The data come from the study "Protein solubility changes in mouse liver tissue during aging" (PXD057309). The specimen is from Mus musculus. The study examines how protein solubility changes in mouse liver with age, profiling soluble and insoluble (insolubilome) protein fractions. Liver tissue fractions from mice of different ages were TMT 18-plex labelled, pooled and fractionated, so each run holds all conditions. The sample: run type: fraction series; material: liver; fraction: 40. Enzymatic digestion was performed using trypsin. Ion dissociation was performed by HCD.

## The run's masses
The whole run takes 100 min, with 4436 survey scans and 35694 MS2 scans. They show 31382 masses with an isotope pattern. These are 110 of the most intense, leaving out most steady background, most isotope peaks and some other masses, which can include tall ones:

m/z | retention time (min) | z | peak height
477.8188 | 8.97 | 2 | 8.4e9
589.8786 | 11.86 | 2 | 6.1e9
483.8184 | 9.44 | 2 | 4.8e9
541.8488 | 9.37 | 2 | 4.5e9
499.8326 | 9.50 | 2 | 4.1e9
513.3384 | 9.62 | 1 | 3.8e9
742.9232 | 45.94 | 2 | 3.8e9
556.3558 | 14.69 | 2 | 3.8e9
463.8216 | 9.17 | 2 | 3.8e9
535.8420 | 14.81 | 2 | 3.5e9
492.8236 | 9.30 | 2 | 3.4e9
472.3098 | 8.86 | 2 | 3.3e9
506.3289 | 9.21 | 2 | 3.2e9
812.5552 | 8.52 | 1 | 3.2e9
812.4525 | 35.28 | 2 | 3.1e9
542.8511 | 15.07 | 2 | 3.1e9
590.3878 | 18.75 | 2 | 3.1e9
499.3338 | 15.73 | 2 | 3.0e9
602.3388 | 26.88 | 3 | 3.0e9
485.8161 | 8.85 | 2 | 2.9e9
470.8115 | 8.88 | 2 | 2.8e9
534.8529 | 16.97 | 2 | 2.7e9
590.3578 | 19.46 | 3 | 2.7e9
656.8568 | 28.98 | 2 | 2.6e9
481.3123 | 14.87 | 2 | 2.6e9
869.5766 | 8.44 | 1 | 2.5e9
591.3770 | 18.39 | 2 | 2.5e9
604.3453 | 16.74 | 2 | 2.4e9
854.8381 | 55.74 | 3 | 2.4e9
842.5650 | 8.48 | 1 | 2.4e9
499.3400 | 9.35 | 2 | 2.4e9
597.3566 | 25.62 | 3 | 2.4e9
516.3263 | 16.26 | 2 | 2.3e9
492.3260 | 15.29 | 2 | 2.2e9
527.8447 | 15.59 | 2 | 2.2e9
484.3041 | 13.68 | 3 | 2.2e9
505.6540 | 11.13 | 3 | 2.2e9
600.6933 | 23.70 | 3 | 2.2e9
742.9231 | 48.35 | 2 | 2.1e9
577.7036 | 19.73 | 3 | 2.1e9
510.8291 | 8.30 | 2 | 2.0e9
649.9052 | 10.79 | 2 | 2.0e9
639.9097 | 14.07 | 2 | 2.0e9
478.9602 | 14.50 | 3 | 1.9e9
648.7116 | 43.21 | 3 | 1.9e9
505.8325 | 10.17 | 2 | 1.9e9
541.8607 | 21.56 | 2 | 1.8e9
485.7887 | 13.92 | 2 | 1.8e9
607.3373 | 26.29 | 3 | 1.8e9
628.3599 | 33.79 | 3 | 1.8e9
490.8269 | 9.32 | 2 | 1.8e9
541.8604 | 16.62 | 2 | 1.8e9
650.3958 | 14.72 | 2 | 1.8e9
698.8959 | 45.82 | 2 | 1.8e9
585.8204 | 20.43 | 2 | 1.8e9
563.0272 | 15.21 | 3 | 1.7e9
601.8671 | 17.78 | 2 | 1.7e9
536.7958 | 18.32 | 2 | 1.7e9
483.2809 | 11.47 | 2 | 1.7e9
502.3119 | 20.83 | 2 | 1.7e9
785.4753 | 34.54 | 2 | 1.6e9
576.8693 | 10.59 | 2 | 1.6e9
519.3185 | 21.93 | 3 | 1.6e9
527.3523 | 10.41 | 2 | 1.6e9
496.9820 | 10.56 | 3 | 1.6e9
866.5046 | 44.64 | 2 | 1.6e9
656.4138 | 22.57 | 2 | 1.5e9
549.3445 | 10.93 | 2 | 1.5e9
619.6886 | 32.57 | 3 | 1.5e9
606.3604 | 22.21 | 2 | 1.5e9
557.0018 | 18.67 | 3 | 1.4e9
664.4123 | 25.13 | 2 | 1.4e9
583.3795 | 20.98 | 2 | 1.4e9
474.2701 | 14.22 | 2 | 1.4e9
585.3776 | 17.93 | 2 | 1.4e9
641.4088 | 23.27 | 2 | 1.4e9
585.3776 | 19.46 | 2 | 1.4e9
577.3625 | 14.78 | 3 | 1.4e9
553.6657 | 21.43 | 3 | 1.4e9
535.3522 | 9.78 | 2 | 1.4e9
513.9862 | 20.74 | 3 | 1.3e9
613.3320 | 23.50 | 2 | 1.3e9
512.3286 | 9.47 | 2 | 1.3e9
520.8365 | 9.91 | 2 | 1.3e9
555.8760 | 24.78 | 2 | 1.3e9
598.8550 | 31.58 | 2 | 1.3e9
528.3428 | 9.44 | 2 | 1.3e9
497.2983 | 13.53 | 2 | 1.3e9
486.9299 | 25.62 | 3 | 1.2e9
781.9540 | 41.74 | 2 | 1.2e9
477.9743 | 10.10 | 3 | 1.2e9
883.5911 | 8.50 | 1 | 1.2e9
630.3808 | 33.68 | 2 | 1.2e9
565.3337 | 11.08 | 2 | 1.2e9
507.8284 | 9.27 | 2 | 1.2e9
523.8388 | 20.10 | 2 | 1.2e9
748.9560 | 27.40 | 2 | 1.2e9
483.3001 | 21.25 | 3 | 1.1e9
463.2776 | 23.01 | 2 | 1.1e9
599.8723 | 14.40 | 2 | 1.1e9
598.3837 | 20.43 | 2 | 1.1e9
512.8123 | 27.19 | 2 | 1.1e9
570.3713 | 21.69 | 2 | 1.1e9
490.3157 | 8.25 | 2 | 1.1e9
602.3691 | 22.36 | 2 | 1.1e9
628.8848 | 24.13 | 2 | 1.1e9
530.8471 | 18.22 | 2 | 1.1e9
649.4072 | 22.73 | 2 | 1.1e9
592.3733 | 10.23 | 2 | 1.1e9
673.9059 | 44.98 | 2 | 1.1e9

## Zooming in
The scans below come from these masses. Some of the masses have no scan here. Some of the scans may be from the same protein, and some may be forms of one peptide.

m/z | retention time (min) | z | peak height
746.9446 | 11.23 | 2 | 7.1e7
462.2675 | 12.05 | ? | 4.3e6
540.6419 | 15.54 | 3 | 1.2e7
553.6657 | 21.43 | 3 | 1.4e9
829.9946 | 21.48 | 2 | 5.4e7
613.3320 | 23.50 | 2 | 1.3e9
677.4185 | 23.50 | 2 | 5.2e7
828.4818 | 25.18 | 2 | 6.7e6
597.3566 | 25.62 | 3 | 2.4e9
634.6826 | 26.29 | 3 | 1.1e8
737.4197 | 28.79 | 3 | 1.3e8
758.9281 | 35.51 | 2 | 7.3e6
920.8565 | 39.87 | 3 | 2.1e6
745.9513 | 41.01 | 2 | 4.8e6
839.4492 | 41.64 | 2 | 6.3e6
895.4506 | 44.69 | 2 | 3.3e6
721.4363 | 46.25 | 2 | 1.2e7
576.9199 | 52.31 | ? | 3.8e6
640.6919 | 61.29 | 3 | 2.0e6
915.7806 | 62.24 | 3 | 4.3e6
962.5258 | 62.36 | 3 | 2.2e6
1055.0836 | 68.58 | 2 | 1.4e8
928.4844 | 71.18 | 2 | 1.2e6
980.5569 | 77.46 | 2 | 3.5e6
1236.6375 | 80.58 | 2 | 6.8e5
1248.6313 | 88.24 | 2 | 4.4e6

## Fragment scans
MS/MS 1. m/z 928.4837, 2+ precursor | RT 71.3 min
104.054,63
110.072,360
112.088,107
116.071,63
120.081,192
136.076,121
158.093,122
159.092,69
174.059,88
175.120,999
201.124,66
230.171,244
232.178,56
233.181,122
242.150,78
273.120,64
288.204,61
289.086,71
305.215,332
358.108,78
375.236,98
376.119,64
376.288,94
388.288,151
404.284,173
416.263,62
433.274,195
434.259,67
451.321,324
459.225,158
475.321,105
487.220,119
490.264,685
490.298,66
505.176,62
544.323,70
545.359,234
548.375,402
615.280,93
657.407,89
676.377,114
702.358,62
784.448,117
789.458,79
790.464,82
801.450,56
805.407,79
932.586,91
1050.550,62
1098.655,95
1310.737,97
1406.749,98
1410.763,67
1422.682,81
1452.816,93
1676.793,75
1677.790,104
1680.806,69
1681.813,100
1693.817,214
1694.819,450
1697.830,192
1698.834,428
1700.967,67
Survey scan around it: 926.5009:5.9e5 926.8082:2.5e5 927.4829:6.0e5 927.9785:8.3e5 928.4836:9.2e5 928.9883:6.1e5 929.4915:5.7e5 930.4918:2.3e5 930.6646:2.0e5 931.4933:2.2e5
Interpreted peaks:
  175.12 y1
  305.22 cleaved tag
  545.36 y6++
  120.08 immonium F
  158.09 y1-NH3
  784.45 y10++
  112.09 immonium R-NH3
  657.41 y5
  174.06 b1
  790.46 internal-EDK[TMTpro]L
  358.11 b3-H2O
  289.09 b2
  544.32 y4
  376.12 b3
  104.05 immonium M
  505.18 b4-H2O
  416.26 y3
  288.20 y2
First choice: [Acetyl]-MDSFEDK[TMTpro]LQQLR
ID confidence: 95%
Source protein: Aldehyde dehydrogenase family 3 member B1 (Aldh3b1, Q80VQ0)
Probably co-isolated: [TMTpro]-QGWLMEVTDSLDR, charge 2, m/z 927.48; its peaks: y4 490.26, b2 490.30, b3 676.38, b4 789.46, y7 805.41

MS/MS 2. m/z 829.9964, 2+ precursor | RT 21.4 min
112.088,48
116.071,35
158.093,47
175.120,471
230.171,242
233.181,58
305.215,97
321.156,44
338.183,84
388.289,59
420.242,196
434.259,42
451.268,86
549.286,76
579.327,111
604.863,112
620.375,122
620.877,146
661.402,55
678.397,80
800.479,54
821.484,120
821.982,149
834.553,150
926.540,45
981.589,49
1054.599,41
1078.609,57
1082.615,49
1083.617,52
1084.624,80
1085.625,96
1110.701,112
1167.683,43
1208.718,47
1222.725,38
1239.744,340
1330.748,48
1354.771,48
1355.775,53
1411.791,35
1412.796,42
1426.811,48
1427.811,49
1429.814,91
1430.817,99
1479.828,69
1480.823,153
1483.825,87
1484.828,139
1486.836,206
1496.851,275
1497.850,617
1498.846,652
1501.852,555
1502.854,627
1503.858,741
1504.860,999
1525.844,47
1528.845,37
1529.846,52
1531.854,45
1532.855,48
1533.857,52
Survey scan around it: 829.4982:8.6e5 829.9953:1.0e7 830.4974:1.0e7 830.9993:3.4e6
Interpreted peaks:
  175.12 y1
  1239.74 y7
  420.24 b1
  821.98 precursor-NH3++ isotope
  620.88 y7++ isotope
  620.38 y7++
  821.48 precursor-NH3++
  604.86 b5++
  1110.70 y6
  579.33 y4
  305.22 cleaved tag
  451.27 y3
  338.18 y2
  678.40 y5
  549.29 b2
  661.40 b6++
  981.59 b3
  112.09 immonium R-NH3
  158.09 y1-NH3
  1208.72 b5
  321.16 y2-NH3
  1222.73 y7-NH3
First choice: [TMTpro]-DEK[TMTpro]VQLYR
ID confidence: 99%
Source protein: Cytochrome c oxidase subunit 4 isoform 1, mitochondrial (Cox4i1, P19783)

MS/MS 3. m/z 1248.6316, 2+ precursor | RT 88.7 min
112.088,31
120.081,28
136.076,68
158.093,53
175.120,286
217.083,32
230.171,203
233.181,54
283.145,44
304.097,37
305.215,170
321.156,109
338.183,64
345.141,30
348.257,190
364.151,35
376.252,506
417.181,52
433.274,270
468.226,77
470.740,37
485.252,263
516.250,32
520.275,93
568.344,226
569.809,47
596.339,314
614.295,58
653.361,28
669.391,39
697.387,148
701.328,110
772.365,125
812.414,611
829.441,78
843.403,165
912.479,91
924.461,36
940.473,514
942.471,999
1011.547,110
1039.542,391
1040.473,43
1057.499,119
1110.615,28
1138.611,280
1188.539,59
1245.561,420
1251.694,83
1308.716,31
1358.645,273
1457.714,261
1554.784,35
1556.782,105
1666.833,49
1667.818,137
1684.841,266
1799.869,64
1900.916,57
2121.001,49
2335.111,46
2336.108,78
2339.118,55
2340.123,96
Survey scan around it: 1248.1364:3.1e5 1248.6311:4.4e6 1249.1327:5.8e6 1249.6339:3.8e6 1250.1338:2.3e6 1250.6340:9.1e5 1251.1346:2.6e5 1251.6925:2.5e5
Interpreted peaks:
  942.47 y8
  812.41 b5
  940.47 b6
  376.25 b1
  1245.56 y11
  1039.54 b7
  596.34 b3
  175.12 y1
  1138.61 b8
  1358.65 y12
  433.27 b2
  1684.84 y15
  485.25 y3
  1457.71 y13
  568.34 a3
  348.26 a1
  305.22 cleaved tag
  843.40 y7
  697.39 b4
  1667.82 y15-NH3
  772.37 y6
  1057.50 y9
  701.33 y5
  1011.55 a7
  321.16 y2-NH3
  1556.78 y14
  912.48 a6
  1251.69 b9
  468.23 y3-NH3
  136.08 immonium Y
  338.18 y2
  1799.87 y16
  1188.54 y10
  614.30 y4
  1900.92 y17
  158.09 y1-NH3
  417.18 internal-IGMD
  2121.00 y19
  1666.83 y15-H2O
  1040.47 y9-NH3
  669.39 a4
  304.10 internal-GMD
  924.46 y8-H2O
  1554.78 b12
  364.15 internal-SEF
  217.08 internal-TD
  1308.72 b10
  112.09 immonium R-NH3
  345.14 internal-TDQ
  120.08 immonium F
  1110.62 a8
First choice: [TMTpro]-AGYTDQVVIGMDVAASEFYR
ID confidence: 99%
Source protein: Alpha-enolase (Eno1, P17182)

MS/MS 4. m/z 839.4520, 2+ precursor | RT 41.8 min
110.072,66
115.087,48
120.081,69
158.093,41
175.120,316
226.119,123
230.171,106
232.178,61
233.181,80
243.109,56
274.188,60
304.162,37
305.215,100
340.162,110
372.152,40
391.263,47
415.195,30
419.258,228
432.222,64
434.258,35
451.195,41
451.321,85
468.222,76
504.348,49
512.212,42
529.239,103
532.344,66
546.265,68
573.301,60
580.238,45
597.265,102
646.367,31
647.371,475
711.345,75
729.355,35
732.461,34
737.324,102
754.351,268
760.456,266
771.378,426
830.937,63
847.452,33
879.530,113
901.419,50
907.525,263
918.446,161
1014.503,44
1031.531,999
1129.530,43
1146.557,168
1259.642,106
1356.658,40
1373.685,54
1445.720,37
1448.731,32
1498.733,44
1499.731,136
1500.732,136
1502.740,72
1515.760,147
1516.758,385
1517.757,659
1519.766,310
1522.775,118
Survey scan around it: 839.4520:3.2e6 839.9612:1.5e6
Interpreted peaks:
  1031.53 y8
  647.37 b3
  771.38 y6
  175.12 y1
  754.35 y6-NH3
  760.46 b4
  907.53 b5
  419.26 b1
  1146.56 y9
  918.45 y7
  226.12 internal-PQ
  879.53 a5
  340.16 internal-PQN
  1259.64 y10
  529.24 y4-NH3
  597.27 internal-PQNQE
  305.22 cleaved tag
  468.22 internal-PQNQ
  120.08 immonium F
  546.27 y4
  532.34 b2
  432.22 y3
  830.94 precursor-NH3++
  243.11 internal-QN
  901.42 y7-NH3
  504.35 a2
  391.26 a1
  1014.50 y8-NH3
  1129.53 y9-NH3
  158.09 y1-NH3
  372.15 internal-NQE
  304.16 y2
  732.46 a4
  415.20 y3-NH3
First choice: [TMTpro]-NIDLFPQNQER
ID confidence: 99%
Source protein: Solute carrier family 12 member 7 (Slc12a7, Q9WVL3)

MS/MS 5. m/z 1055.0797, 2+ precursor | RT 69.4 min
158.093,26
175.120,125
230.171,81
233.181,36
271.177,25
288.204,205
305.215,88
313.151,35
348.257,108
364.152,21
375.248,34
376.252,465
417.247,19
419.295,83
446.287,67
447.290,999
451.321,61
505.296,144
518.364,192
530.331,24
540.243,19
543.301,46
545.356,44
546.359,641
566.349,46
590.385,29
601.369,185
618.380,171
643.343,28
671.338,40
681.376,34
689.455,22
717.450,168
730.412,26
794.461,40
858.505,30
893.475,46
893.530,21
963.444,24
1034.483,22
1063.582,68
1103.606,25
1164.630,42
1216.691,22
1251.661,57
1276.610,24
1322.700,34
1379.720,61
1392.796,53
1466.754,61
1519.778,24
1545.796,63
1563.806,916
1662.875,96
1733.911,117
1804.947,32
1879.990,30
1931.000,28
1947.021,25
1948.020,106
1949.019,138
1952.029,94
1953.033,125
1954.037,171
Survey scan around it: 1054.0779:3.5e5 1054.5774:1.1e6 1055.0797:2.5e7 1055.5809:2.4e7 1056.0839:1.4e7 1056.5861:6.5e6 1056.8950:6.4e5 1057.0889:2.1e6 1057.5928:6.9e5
Interpreted peaks:
  447.29 b2
  1563.81 y15
  546.36 b3
  376.25 b1
  288.20 y2
  518.36 a3
  601.37 y5
  175.12 y1
  1733.91 y17
  348.26 a1
  1662.88 y16
  305.22 cleaved tag
  419.30 a2
  1063.58 y9
  1545.80 y15-H2O
  1466.75 y14
  1379.72 y13
  1251.66 y11
  893.48 y7
  1164.63 y10
  313.15 internal-PSGA
  1322.70 y12
  858.51 b7
  158.09 y1-NH3
  730.41 y6
  271.18 y2-NH3
  1103.61 b10
  530.33 y4
  1216.69 b11
  364.15 internal-YEA
  417.25 y3
First choice: [TMTpro]-AAVPSGASTGIYEALELR
ID confidence: 90%
Source protein: Alpha-enolase (Eno1, P17182) (or a close relative)

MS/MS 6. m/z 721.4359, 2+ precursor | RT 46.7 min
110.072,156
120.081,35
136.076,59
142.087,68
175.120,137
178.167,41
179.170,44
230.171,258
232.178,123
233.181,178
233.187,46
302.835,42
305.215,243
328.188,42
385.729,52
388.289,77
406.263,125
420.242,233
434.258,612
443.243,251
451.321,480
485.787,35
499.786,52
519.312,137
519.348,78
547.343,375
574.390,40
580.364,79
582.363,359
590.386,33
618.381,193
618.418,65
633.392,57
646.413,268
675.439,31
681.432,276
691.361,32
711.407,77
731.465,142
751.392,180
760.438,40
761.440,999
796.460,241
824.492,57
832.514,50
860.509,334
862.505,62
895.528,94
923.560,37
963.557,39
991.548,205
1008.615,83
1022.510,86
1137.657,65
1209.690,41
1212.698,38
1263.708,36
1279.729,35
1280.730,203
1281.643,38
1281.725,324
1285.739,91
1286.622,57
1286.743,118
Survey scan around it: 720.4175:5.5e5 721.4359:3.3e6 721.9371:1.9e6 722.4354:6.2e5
Interpreted peaks:
  761.44 b4
  434.26 b1
  451.32 y1
  547.34 b2
  582.36 y2
  860.51 b5
  681.43 y3
  646.41 b3
  305.22 cleaved tag
  796.46 y4
  991.55 b6
  406.26 a1
  895.53 y5
  1008.62 y6
  519.35 a2
  618.42 a3
  832.51 a5
  328.19 internal-LVD
  963.56 a6
First choice: [TMTpro]-ELVDVMK[TMTpro]
ID confidence: 99%
Source protein: Inositol 1,4,5-trisphosphate-gated calcium channel ITPR2 (Itpr2, Q9Z329)

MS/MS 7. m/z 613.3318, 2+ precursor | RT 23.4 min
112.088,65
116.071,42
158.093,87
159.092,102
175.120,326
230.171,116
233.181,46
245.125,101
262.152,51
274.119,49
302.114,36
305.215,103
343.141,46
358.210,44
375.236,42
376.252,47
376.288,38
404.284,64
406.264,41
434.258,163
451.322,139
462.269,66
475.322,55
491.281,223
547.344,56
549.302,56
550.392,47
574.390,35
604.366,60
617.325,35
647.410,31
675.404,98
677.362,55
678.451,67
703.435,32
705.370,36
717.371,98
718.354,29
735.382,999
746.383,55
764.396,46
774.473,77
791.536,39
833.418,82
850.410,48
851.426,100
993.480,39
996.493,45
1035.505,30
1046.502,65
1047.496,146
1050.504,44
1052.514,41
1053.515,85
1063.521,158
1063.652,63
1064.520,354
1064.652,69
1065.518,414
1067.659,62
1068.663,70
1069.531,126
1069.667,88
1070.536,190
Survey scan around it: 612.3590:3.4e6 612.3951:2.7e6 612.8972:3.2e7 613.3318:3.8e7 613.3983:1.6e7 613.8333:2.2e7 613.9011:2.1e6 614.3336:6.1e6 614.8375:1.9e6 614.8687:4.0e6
Interpreted peaks:
  735.38 y6
  175.12 y1
  491.28 b2
  305.22 cleaved tag
  159.09 immonium W
  245.13 y2-NH3
  851.43 b5
  717.37 y6-H2O
  158.09 y1-NH3
  833.42 b5-H2O
  462.27 y4
  112.09 immonium R-NH3
  549.30 y5
  677.36 b3
  746.38 b4-H2O
  262.15 y2
  274.12 internal-WS
  850.41 y7
  376.25 b1
  764.40 b4
  358.21 y3-NH3
  375.24 y3
  302.11 internal-DW
  718.35 y6-NH3
First choice: [TMTpro]-ADWSSLSR
ID confidence: 99%
Source protein: Cytochrome c oxidase subunit 4 isoform 1, mitochondrial (Cox4i1, P19783)

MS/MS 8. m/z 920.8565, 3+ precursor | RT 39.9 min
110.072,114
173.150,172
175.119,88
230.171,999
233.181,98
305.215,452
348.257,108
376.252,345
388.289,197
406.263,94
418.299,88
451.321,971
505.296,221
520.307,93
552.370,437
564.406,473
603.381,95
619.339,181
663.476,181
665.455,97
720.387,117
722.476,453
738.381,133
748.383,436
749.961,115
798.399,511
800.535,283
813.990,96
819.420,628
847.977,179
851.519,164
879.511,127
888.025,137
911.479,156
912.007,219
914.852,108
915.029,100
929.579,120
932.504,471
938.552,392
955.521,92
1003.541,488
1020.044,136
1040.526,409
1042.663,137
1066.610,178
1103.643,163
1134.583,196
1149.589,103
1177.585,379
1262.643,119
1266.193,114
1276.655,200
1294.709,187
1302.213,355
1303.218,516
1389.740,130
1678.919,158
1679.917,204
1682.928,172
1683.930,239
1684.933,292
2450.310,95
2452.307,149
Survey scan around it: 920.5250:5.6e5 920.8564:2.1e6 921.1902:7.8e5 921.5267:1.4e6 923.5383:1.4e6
Interpreted peaks:
  451.32 y1
  819.42 b5
  1003.54 b7
  932.50 b6
  722.48 y4
  305.22 cleaved tag
  552.37 y2
  748.38 b4
  938.55 y6
  376.25 b1
  505.30 b2
  912.01 b11++
  1134.58 b8
  619.34 b3
  847.98 b10++
  1066.61 y7
  851.52 y5
  1020.04 b13++
  879.51 y10++
  1262.64 b9
  720.39 a4
  749.96 y8++
  914.85 precursor-H2O+++
  348.26 a1
  915.03 y11++
  665.46 y3
  813.99 y9++
  955.52 b12++
First choice: [TMTpro]-AENEALAMQK[TMTpro]QSEGLTK[TMTpro]
ID confidence: 99%
Source protein: B-cell receptor-associated protein 31 (Bcap31, Q61335)

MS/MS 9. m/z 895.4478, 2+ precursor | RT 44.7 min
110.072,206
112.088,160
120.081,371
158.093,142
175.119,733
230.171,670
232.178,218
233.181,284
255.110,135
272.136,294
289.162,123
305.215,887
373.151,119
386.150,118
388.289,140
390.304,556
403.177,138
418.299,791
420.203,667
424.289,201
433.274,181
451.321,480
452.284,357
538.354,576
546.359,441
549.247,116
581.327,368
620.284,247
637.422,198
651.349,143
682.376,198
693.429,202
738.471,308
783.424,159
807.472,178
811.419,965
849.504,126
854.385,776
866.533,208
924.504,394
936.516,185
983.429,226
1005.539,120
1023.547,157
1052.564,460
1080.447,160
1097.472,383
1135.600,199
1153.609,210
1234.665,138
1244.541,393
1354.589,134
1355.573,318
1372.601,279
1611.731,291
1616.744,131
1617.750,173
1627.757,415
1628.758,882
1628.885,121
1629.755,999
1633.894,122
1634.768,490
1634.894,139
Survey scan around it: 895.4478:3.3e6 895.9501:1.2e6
Interpreted peaks:
  305.22 cleaved tag
  418.30 b1
  854.39 y7
  175.12 y1
  420.20 y3
  390.30 a1
  546.36 b2
  1244.54 y10
  1097.47 y9
  120.08 immonium F
  1355.57 y11-NH3
  272.14 y2-NH3
  1372.60 y11
  620.28 y5
  983.43 y8
  693.43 b3
  936.52 b5
  807.47 b4
  112.09 immonium R-NH3
  1080.45 y9-NH3
  1023.55 b6
  158.09 y1-NH3
  403.18 y3-NH3
  1354.59 y11-H2O
  289.16 y2
  1005.54 b6-H2O
  549.25 y4
First choice: [TMTpro]-IQFNESFAEMNR
ID confidence: 99%
Source protein: Cytochrome c oxidase subunit 4 isoform 1, mitochondrial (Cox4i1, P19783)

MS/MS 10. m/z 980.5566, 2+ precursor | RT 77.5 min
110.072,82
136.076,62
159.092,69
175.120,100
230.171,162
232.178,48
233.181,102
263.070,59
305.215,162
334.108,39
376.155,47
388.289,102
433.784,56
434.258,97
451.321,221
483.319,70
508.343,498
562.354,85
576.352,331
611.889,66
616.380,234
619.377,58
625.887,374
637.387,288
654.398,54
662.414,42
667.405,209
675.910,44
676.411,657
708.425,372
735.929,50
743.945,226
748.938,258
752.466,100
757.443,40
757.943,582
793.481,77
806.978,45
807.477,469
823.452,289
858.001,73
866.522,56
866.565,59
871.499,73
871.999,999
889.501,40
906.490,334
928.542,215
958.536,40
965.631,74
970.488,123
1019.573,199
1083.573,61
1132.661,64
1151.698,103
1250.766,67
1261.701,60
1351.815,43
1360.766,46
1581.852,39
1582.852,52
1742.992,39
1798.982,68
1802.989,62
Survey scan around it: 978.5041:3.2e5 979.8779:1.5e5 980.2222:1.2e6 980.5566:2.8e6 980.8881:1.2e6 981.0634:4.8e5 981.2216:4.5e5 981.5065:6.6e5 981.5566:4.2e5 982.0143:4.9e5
Interpreted peaks:
  616.38 y5
  743.95 y10-NH3++
  305.22 cleaved tag
  175.12 y1
  752.47 y10++
  858.00 y12-NH3++
  866.52 y12++
  889.50 b5
  958.54 y8
First choice: [Acetyl]-ADIDK[TMTpro]LNIDSIIQR
ID confidence: 60%
Source protein: Serine/threonine-protein phosphatase PP1-gamma catalytic subunit (Ppp1cc, P63087), if the peptide is right

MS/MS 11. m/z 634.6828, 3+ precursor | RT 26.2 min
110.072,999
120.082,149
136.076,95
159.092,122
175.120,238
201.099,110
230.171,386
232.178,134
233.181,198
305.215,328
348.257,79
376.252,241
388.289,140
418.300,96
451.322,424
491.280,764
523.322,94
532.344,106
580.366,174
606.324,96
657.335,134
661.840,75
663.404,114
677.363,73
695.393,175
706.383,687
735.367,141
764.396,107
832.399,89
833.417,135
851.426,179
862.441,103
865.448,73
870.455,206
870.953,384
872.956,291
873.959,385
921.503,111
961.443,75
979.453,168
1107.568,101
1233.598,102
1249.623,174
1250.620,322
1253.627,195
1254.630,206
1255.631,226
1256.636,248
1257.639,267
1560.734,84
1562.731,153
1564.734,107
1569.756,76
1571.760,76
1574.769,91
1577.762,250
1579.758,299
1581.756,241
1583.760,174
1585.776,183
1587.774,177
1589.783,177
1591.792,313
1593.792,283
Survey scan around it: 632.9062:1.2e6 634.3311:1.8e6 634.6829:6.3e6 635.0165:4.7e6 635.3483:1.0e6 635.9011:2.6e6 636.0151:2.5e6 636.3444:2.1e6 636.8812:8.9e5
Compared with scan 7, the neutral mass is about 676.38 Da heavier. Recurring here: that scan's b1, b2, b3, b4 and b5.
Interpreted peaks:
  491.28 b2
  706.38 y9++
  451.32 y1
  305.22 cleaved tag
  376.25 b1
  851.43 b5
  695.39 y3
  580.37 y2
  833.42 b5-H2O
  159.09 immonium W
  921.50 y5-NH3
  764.40 b4
  348.26 a1
  661.84 b9++
  677.36 b3
First choice: [TMTpro]-ADWSSLSRDEK[TMTpro]
ID confidence: 99%
Source protein: Cytochrome c oxidase subunit 4 isoform 1, mitochondrial (Cox4i1, P19783)

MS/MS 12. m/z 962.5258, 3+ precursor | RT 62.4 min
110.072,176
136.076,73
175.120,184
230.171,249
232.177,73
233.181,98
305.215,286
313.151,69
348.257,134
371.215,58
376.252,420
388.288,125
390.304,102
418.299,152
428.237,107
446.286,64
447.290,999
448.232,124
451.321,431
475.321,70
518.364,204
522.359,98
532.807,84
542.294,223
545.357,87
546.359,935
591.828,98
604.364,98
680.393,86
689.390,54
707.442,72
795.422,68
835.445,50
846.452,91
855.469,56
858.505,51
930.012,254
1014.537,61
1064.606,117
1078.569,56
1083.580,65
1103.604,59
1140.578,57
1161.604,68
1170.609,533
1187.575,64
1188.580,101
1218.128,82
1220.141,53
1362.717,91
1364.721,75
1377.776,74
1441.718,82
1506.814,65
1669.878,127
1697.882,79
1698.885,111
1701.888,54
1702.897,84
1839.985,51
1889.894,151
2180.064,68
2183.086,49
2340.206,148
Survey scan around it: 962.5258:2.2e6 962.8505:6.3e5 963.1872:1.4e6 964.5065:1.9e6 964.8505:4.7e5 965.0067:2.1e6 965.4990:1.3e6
Compared with scan 5, this peptide measures about 776.41 Da heavier. The peaks in common include that scan's b1, b2, b3, b7 and b10. Moved by the same mass: scan 5's y2 to 1064.61 (y6 here), y5 to 1377.78 (y9 here), y6 to 1506.81 (y10 here), y7 to 1669.88 (y11 here), y9 to 1839.99 (y13 here).
Interpreted peaks:
  447.29 b2
  546.36 b3
  1170.61 y19++
  451.32 y1
  376.25 b1
  305.22 cleaved tag
  518.36 a3
  2340.21 y19
  348.26 a1
  1669.88 y11
  1064.61 y6
  680.39 y3
  532.81 y6++
  1218.13 b21++
  1377.78 y9
  136.08 immonium Y
  313.15 internal-PSGA
  1161.60 y19-H2O++
  795.42 y4
  1506.81 y10
  1014.54 y15++
  1103.60 b10
  1078.57 y17++
  689.39 y9++
  1220.14 y20++
  1839.99 y13
  858.51 b7
  835.45 y11++
First choice: [TMTpro]-AAVPSGASTGIYEALELRDNDK[TMTpro]
ID confidence: 99%
Source protein: Alpha-enolase (Eno1, P17182)

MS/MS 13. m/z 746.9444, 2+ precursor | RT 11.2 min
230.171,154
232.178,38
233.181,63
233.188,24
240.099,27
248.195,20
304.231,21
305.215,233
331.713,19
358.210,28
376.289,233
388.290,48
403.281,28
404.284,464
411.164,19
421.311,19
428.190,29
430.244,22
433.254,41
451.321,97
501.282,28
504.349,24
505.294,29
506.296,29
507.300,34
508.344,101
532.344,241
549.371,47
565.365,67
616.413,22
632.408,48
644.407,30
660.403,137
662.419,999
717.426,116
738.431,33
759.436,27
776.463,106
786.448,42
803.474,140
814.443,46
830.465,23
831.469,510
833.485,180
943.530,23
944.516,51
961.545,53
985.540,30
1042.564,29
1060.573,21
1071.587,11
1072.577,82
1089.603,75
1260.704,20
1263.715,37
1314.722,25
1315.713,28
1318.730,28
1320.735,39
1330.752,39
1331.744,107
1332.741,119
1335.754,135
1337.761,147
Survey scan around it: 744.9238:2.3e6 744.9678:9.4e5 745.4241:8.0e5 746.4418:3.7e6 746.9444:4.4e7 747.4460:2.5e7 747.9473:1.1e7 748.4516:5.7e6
Interpreted peaks:
  662.42 y4
  831.47 b5
  404.28 b1
  532.34 b2
  376.29 a1
  305.22 cleaved tag
  833.49 y6
  803.47 a5
  660.40 b3
  717.43 b4
  776.46 y5
  508.34 y2
  451.32 y1
  1072.58 y8-NH3
  1089.60 y8
  565.37 y3
  961.55 y7
  944.52 y7-NH3
  632.41 a3
  814.44 b5-NH3
  738.43 precursor-NH3++
  644.41 y4-H2O
  985.54 b7
  428.19 internal-QQGN
  1042.56 b8
  759.44 y5-NH3
  504.35 a2
  331.71 y4++
First choice: [TMTpro]-VQQGNPGGK[TMTpro]
ID confidence: 99%
Source protein: Lipoma-preferred partner homolog (Lpp, Q8BFW7)

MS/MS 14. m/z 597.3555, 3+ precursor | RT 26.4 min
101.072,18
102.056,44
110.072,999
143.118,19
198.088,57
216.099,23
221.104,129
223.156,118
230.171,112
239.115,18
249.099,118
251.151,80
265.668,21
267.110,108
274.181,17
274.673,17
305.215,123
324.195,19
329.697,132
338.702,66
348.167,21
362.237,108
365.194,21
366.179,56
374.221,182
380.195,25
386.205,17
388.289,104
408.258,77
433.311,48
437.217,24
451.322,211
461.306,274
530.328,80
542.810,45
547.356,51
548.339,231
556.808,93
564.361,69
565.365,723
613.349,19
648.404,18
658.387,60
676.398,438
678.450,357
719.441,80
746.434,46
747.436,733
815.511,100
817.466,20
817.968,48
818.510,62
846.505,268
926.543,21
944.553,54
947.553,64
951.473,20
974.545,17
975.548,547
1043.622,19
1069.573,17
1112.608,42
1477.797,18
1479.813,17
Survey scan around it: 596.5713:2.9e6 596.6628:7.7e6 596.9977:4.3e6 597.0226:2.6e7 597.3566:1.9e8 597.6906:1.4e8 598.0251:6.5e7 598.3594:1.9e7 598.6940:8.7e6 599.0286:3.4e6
Interpreted peaks:
  110.07 immonium H
  747.44 b5
  565.37 y2
  975.55 b7
  676.40 b4
  678.45 y3
  461.31 b2
  846.51 b6
  548.34 b3
  451.32 y1
  305.22 cleaved tag
  223.16 internal-HI-CO
  249.10 internal-EH-H2O
  267.11 internal-EH
  362.24 b1
  815.51 y4
  556.81 b8++
  530.33 b3-H2O
  251.15 internal-HI
  719.44 a5
  408.26 y4++
  947.55 a7
  818.51 a6
  658.39 b4-H2O
  198.09 internal-SQ-H2O
  366.18 internal-VEH
  944.55 y5
  547.36 y2-H2O
  433.31 a2
  102.06 immonium E
  1112.61 b8
  380.20 internal-EHI
  437.22 internal-AVEH
  216.10 internal-SQ
  348.17 internal-VEH-H2O
  926.54 y5-H2O
  365.19 internal-HIN
  1043.62 y6
  613.35 b9++
  648.40 a4
  101.07 immonium Q
  239.12 internal-EH-CO
  386.21 internal-VSQA
  274.67 y2-NH3++
First choice: [TMTpro]-GVSQAVEHINK[TMTpro]
ID confidence: 99%
Source protein: Alpha-enolase (Eno1, P17182)

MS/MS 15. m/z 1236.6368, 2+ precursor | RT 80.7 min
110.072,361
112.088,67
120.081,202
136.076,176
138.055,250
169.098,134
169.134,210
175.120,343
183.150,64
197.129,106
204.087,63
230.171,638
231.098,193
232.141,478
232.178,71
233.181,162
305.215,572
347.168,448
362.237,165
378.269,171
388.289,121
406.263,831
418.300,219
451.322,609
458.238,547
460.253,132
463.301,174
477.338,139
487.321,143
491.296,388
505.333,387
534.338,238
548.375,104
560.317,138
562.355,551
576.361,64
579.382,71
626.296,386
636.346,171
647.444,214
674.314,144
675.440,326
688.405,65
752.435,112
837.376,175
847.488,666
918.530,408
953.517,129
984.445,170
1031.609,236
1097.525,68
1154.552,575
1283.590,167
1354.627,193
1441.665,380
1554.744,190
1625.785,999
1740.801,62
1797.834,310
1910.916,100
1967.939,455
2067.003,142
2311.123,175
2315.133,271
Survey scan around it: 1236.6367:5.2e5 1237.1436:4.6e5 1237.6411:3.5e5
Interpreted peaks:
  1625.79 y15
  406.26 b1
  847.49 b6
  1154.55 y10
  305.22 cleaved tag
  562.36 b3
  458.24 y4
  1967.94 y19
  918.53 b7
  505.33 b2
  1441.67 y13
  675.44 b4
  1797.83 y17
  1031.61 b8
  647.44 a4
  120.08 immonium F
  1354.63 y12
  231.10 y2
  1554.74 y14
  136.08 immonium Y
  837.38 y7
  378.27 a1
  984.45 y8
  1283.59 y11
  674.31 y6
  487.32 b2-H2O
  2067.00 y20
  477.34 a2
  1910.92 y18
  1097.53 y9
  112.09 immonium R-NH3
  1740.80 y16
First choice: [TMTpro]-TVGLGDAISAEGLFYSEARPD
ID confidence: 99%
Source protein: ADP-dependent glucokinase (Adpgk, Q8VDL4)

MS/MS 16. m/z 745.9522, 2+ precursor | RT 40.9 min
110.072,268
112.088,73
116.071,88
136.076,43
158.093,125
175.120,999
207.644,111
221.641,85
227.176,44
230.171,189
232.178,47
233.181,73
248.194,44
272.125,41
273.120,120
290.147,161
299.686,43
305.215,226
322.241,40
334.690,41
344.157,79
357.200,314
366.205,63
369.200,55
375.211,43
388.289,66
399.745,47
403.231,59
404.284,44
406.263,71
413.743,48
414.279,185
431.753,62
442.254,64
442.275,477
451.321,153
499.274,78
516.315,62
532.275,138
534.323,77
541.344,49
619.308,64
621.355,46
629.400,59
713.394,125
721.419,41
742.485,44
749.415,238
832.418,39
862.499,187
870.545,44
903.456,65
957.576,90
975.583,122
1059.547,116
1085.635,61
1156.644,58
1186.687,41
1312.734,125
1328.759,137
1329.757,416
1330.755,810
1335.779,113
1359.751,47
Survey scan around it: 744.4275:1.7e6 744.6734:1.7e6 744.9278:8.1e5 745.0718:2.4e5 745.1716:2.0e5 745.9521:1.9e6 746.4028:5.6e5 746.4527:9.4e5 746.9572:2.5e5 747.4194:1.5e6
Interpreted peaks:
  175.12 y1
  749.42 b4
  305.22 cleaved tag
  862.50 b5
  290.15 y2
  158.09 y1-NH3
  975.58 b6
  273.12 y2-NH3
  957.58 y8
  344.16 internal-QSQ
  534.32 b2
  112.09 immonium R-NH3
  406.26 b1
  516.32 y4
  1085.64 y9
  403.23 y3
  629.40 y5
  621.36 b3
  870.55 y7
  742.49 y6
  721.42 a4
First choice: [TMTpro]-TQSQLLIIDR
ID confidence: 99%
Source protein: Syntaxin-binding protein 3 (Stxbp3, Q60770)

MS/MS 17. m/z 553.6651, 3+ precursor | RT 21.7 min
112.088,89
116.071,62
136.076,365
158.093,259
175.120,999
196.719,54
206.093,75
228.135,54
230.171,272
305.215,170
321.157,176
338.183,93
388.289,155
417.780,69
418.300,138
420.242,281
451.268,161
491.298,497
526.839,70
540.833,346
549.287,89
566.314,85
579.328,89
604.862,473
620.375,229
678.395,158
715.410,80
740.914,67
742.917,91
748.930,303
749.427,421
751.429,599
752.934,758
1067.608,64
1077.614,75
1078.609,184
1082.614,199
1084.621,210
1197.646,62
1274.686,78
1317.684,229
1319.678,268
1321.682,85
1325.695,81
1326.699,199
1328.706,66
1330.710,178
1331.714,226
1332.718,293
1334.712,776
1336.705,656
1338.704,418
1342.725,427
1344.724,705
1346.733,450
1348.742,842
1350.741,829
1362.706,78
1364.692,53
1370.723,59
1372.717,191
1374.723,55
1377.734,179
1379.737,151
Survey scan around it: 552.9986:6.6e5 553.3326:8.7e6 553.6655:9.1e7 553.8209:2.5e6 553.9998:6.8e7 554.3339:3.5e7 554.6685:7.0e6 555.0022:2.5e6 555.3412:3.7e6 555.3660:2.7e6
The same neutral mass as scan 2, at another charge and at about the same time. The peaks in common include scan 2's b2, b5++, y1, y2, y3, y4, y5 and y7++.
Interpreted peaks:
  175.12 y1
  491.30 b3++
  604.86 b5++
  136.08 immonium Y
  540.83 b4++
  420.24 b1
  158.09 y1-NH3
  620.38 y7++
  321.16 y2-NH3
  305.22 cleaved tag
  451.27 y3
  678.40 y5
  338.18 y2
  549.29 b2
  112.09 immonium R-NH3
  579.33 y4
First choice: [TMTpro]-DEK[TMTpro]VQLYR
ID confidence: 99%
Source protein: Cytochrome c oxidase subunit 4 isoform 1, mitochondrial (Cox4i1, P19783)

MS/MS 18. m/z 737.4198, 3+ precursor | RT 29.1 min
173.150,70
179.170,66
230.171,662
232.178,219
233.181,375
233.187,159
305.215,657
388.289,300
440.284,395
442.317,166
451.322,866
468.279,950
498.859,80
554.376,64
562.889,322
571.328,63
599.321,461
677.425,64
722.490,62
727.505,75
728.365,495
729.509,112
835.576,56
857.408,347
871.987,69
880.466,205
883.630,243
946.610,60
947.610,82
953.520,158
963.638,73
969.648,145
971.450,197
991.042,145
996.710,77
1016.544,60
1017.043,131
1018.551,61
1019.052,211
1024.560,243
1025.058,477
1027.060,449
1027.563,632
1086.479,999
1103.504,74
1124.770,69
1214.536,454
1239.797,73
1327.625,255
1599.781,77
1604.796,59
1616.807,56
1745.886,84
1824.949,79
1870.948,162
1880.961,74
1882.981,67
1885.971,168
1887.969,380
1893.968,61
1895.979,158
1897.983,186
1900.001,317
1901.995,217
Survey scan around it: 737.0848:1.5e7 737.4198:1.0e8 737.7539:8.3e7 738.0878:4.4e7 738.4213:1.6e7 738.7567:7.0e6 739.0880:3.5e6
Interpreted peaks:
  1086.48 b6
  468.28 b1
  451.32 y1
  305.22 cleaved tag
  728.37 b3
  599.32 b2
  1214.54 b7
  440.28 a1
  857.41 b4
  562.89 y4++
  1327.63 b8
  883.63 y2
  880.47 b9++
  971.45 b5
  442.32 y2++
  498.86 y3++
  996.71 y3
  1239.80 y5
  871.99 y9++
  1124.77 y4
  554.38 y4-NH3++
  677.43 y6++
  571.33 a2
First choice: [TMTpro]-YMEENDQLK[TMTpro]K[TMTpro]
ID confidence: 99%
Source protein: B-cell receptor-associated protein 31 (Bcap31, Q61335)

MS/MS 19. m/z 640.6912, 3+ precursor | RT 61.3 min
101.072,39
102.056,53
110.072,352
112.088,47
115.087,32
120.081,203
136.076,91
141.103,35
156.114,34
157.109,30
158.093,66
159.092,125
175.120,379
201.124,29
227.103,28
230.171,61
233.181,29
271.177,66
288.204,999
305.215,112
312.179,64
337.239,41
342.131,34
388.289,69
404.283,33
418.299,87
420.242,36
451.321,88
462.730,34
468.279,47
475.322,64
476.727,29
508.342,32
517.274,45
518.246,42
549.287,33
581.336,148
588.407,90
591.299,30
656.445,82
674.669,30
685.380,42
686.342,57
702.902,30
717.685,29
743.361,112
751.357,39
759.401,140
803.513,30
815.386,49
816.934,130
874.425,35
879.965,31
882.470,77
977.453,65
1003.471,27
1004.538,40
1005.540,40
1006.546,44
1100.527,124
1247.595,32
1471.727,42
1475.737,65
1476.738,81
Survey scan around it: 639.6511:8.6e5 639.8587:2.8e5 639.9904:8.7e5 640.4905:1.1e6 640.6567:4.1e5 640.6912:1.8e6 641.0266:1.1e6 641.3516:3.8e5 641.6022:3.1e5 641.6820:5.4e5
Interpreted peaks:
  288.20 y2
  175.12 y1
  120.08 immonium F
  581.34 b7++
  759.40 y6
  816.93 b11++
  1100.53 y9
  305.22 cleaved tag
  418.30 b1
  656.45 b3-NH3
  271.18 y2-NH3
  158.09 y1-NH3
  102.06 immonium E
  112.09 immonium R-NH3
  517.27 y4
  337.24 b3++
  874.43 y7
  342.13 internal-PED
  1247.60 y10
  803.51 b4-NH3
  157.11 y1-H2O
  227.10 internal-PE
  1003.47 y8
First choice: [TMTpro]-LVRFPEDLENDIR
ID confidence: 99%
Source protein: Histone acetyltransferase type B catalytic subunit (Hat1, Q8BY71)

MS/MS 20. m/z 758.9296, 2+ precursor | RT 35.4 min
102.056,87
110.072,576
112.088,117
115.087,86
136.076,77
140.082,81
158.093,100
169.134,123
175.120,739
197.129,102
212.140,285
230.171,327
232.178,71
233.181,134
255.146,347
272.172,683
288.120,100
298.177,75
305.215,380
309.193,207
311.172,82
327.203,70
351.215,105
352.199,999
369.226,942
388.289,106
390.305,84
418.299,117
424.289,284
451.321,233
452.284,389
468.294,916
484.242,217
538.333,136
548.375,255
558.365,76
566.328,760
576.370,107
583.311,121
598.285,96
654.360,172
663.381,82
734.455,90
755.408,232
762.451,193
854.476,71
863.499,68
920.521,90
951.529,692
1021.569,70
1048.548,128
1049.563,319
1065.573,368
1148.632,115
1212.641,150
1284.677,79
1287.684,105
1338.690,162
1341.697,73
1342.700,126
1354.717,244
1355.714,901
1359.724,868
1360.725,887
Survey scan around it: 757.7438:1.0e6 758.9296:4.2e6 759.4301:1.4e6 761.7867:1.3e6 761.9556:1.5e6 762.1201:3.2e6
Interpreted peaks:
  352.20 y3-NH3
  369.23 y3
  468.29 y4
  566.33 b2
  175.12 y1
  951.53 y9
  272.17 y2
  452.28 b1
  305.22 cleaved tag
  1065.57 y10
  255.15 y2-NH3
  1049.56 b7
  424.29 a1
  755.41 y7
  484.24 internal-PVTGE
  762.45 b4
  654.36 y6
  538.33 a2
  1048.55 y10-NH3
  169.13 internal-PV-CO
  583.31 internal-PVTGEV
  112.09 immonium R-NH3
  1148.63 b8
  351.22 y3-H2O
  197.13 internal-PV
  288.12 internal-TGE
  158.09 y1-NH3
  920.52 b6
  734.46 a4
  102.06 immonium E
  311.17 internal-NPV
  663.38 b3
  298.18 internal-PVT
  854.48 y8
  1021.57 a7
  863.50 b5
First choice: [TMTpro]-FNPVTGEVPPR
ID confidence: 99%
Source protein: Hemopexin (Hpx, Q91X72)

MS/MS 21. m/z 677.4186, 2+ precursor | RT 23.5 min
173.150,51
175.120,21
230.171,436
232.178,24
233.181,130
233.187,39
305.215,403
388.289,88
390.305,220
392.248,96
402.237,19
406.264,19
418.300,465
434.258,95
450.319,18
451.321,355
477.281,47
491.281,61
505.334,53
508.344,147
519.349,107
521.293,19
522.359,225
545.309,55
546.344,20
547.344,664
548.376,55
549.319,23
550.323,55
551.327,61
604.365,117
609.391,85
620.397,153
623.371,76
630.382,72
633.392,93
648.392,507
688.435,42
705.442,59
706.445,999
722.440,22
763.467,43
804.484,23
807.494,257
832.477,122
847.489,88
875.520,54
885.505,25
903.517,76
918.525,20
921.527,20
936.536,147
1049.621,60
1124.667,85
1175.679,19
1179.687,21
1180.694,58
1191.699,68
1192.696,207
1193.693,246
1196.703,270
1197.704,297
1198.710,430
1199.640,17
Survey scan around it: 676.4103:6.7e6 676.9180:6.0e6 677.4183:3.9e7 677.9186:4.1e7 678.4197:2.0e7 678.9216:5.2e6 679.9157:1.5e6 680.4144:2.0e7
Interpreted peaks:
  706.45 y4
  547.34 b2
  648.39 b3
  418.30 b1
  305.22 cleaved tag
  451.32 y1
  807.49 y5
  522.36 y2
  390.31 a1
  620.40 a3
  936.54 y6
  832.48 b5
  519.35 a2
  609.39 y3
  903.52 b6
  630.38 b3-H2O
  875.52 a6
  505.33 y2-NH3
  688.44 y4-H2O
  885.51 b6-H2O
  804.48 a5
  918.53 y6-H2O
First choice: [TMTpro]-LETPSAK[TMTpro]
ID confidence: 99%
Source protein: Long-chain specific acyl-CoA dehydrogenase, mitochondrial (Acadl, P51174)
Probably co-isolated: [TMTpro]-SIQVDGK[TMTpro], charge 2, m/z 677.92; its peaks: y2 508.34, y3 623.37, b3 633.39, y4 722.44, b5 847.49

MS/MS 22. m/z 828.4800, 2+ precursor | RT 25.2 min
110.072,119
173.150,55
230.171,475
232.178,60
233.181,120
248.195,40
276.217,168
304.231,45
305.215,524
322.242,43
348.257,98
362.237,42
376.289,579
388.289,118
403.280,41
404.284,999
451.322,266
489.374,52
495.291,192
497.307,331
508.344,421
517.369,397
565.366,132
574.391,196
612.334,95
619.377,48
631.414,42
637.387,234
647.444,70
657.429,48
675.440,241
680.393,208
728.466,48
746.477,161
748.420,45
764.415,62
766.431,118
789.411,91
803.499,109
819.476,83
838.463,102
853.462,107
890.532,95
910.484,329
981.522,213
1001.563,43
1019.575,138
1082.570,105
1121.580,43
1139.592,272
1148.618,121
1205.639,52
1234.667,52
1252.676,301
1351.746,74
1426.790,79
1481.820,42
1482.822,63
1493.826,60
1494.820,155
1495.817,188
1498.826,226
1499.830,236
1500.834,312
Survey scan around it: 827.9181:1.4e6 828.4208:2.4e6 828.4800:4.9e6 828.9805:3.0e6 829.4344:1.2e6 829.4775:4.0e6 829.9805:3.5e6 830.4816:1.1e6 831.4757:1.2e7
Interpreted peaks:
  404.28 b1
  376.29 a1
  305.22 cleaved tag
  508.34 y2
  517.37 b2
  910.48 y6
  1252.68 y10
  1139.59 y9
  451.32 y1
  675.44 b4
  637.39 y3
  981.52 y7
  574.39 b3
  746.48 b5
  1019.58 b8
  1148.62 b9
  766.43 y4
  803.50 b6
  853.46 y5
  1082.57 y8
  890.53 b7
  819.48 precursor-H2O++
  647.44 a4
  1234.67 y10-H2O
  489.37 a2
  1205.64 b10
  728.47 b5-H2O
  657.43 b4-H2O
  619.38 y3-H2O
  748.42 y4-H2O
  1001.56 b8-H2O
  1121.58 y9-H2O
First choice: [TMTpro]-VLGTAGSEEGK[TMTpro]
ID confidence: 99%
Source protein: Quinone oxidoreductase (Cryz, P47199)

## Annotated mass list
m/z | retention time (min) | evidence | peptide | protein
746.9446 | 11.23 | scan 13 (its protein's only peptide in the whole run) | [TMTpro]-VQQGNPGGK[TMTpro] | Lpp (rests on one peptide)
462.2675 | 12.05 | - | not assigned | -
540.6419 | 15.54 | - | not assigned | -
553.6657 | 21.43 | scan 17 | [TMTpro]-DEK[TMTpro]VQLYR | Cox4i1
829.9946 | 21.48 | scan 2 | [TMTpro]-DEK[TMTpro]VQLYR | Cox4i1
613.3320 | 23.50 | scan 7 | [TMTpro]-ADWSSLSR | Cox4i1
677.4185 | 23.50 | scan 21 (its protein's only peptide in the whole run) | [TMTpro]-LETPSAK[TMTpro] | Acadl (rests on one peptide)
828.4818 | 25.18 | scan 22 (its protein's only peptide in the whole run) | [TMTpro]-VLGTAGSEEGK[TMTpro] | Cryz (rests on one peptide)
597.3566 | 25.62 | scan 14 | [TMTpro]-GVSQAVEHINK[TMTpro] | Eno1
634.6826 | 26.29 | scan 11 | [TMTpro]-ADWSSLSRDEK[TMTpro] | Cox4i1
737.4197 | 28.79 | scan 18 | [TMTpro]-YMEENDQLK[TMTpro]K[TMTpro] | Bcap31
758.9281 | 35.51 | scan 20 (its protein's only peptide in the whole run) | [TMTpro]-FNPVTGEVPPR | Hpx (rests on one peptide)
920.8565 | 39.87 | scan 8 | [TMTpro]-AENEALAMQK[TMTpro]QSEGLTK[TMTpro] | Bcap31
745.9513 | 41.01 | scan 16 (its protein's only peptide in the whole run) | [TMTpro]-TQSQLLIIDR | Stxbp3 (rests on one peptide)
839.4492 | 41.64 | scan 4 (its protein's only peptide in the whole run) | [TMTpro]-NIDLFPQNQER | Slc12a7 (rests on one peptide)
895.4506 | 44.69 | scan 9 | [TMTpro]-IQFNESFAEMNR | Cox4i1
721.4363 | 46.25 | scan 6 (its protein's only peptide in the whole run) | [TMTpro]-ELVDVMK[TMTpro] | Itpr2 (rests on one peptide)
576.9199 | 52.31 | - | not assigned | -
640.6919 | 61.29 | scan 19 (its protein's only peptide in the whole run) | [TMTpro]-LVRFPEDLENDIR | Hat1 (rests on one peptide)
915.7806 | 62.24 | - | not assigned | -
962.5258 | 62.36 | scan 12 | [TMTpro]-AAVPSGASTGIYEALELRDNDK[TMTpro] | Eno1
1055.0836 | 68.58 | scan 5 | [TMTpro]-AAVPSGASTGIYEALELR | Eno1 (or a close relative)
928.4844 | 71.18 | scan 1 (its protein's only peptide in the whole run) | [Acetyl]-MDSFEDK[TMTpro]LQQLR | Aldh3b1 (rests on one peptide)
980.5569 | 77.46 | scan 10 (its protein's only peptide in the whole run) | [Acetyl]-ADIDK[TMTpro]LNIDSIIQR (uncertain) | Ppp1cc, if the peptide is right (rests on one peptide)
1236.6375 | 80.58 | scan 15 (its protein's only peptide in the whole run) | [TMTpro]-TVGLGDAISAEGLFYSEARPD | Adpgk (rests on one peptide)
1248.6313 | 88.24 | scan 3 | [TMTpro]-AGYTDQVVIGMDVAASEFYR | Eno1

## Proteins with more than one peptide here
- Scans 2, 7, 9, 11 and 17: 4 peptides of Cytochrome c oxidase subunit 4 isoform 1, mitochondrial (Cox4i1, P19783). These scans cover residues 68-95 of its 169 residues.
- Scans 3, 5, 12 and 14: 4 peptides of Alpha-enolase (Eno1, P17182). These scans cover residues 33-54, 61-71 and 234-253 of its 434 residues. 1 of the peptides could also come from a close relative.
- Scans 8 and 18: 2 peptides of B-cell receptor-associated protein 31 (Bcap31, Q61335). These scans cover residues 150-159 and 204-220 of its 245 residues.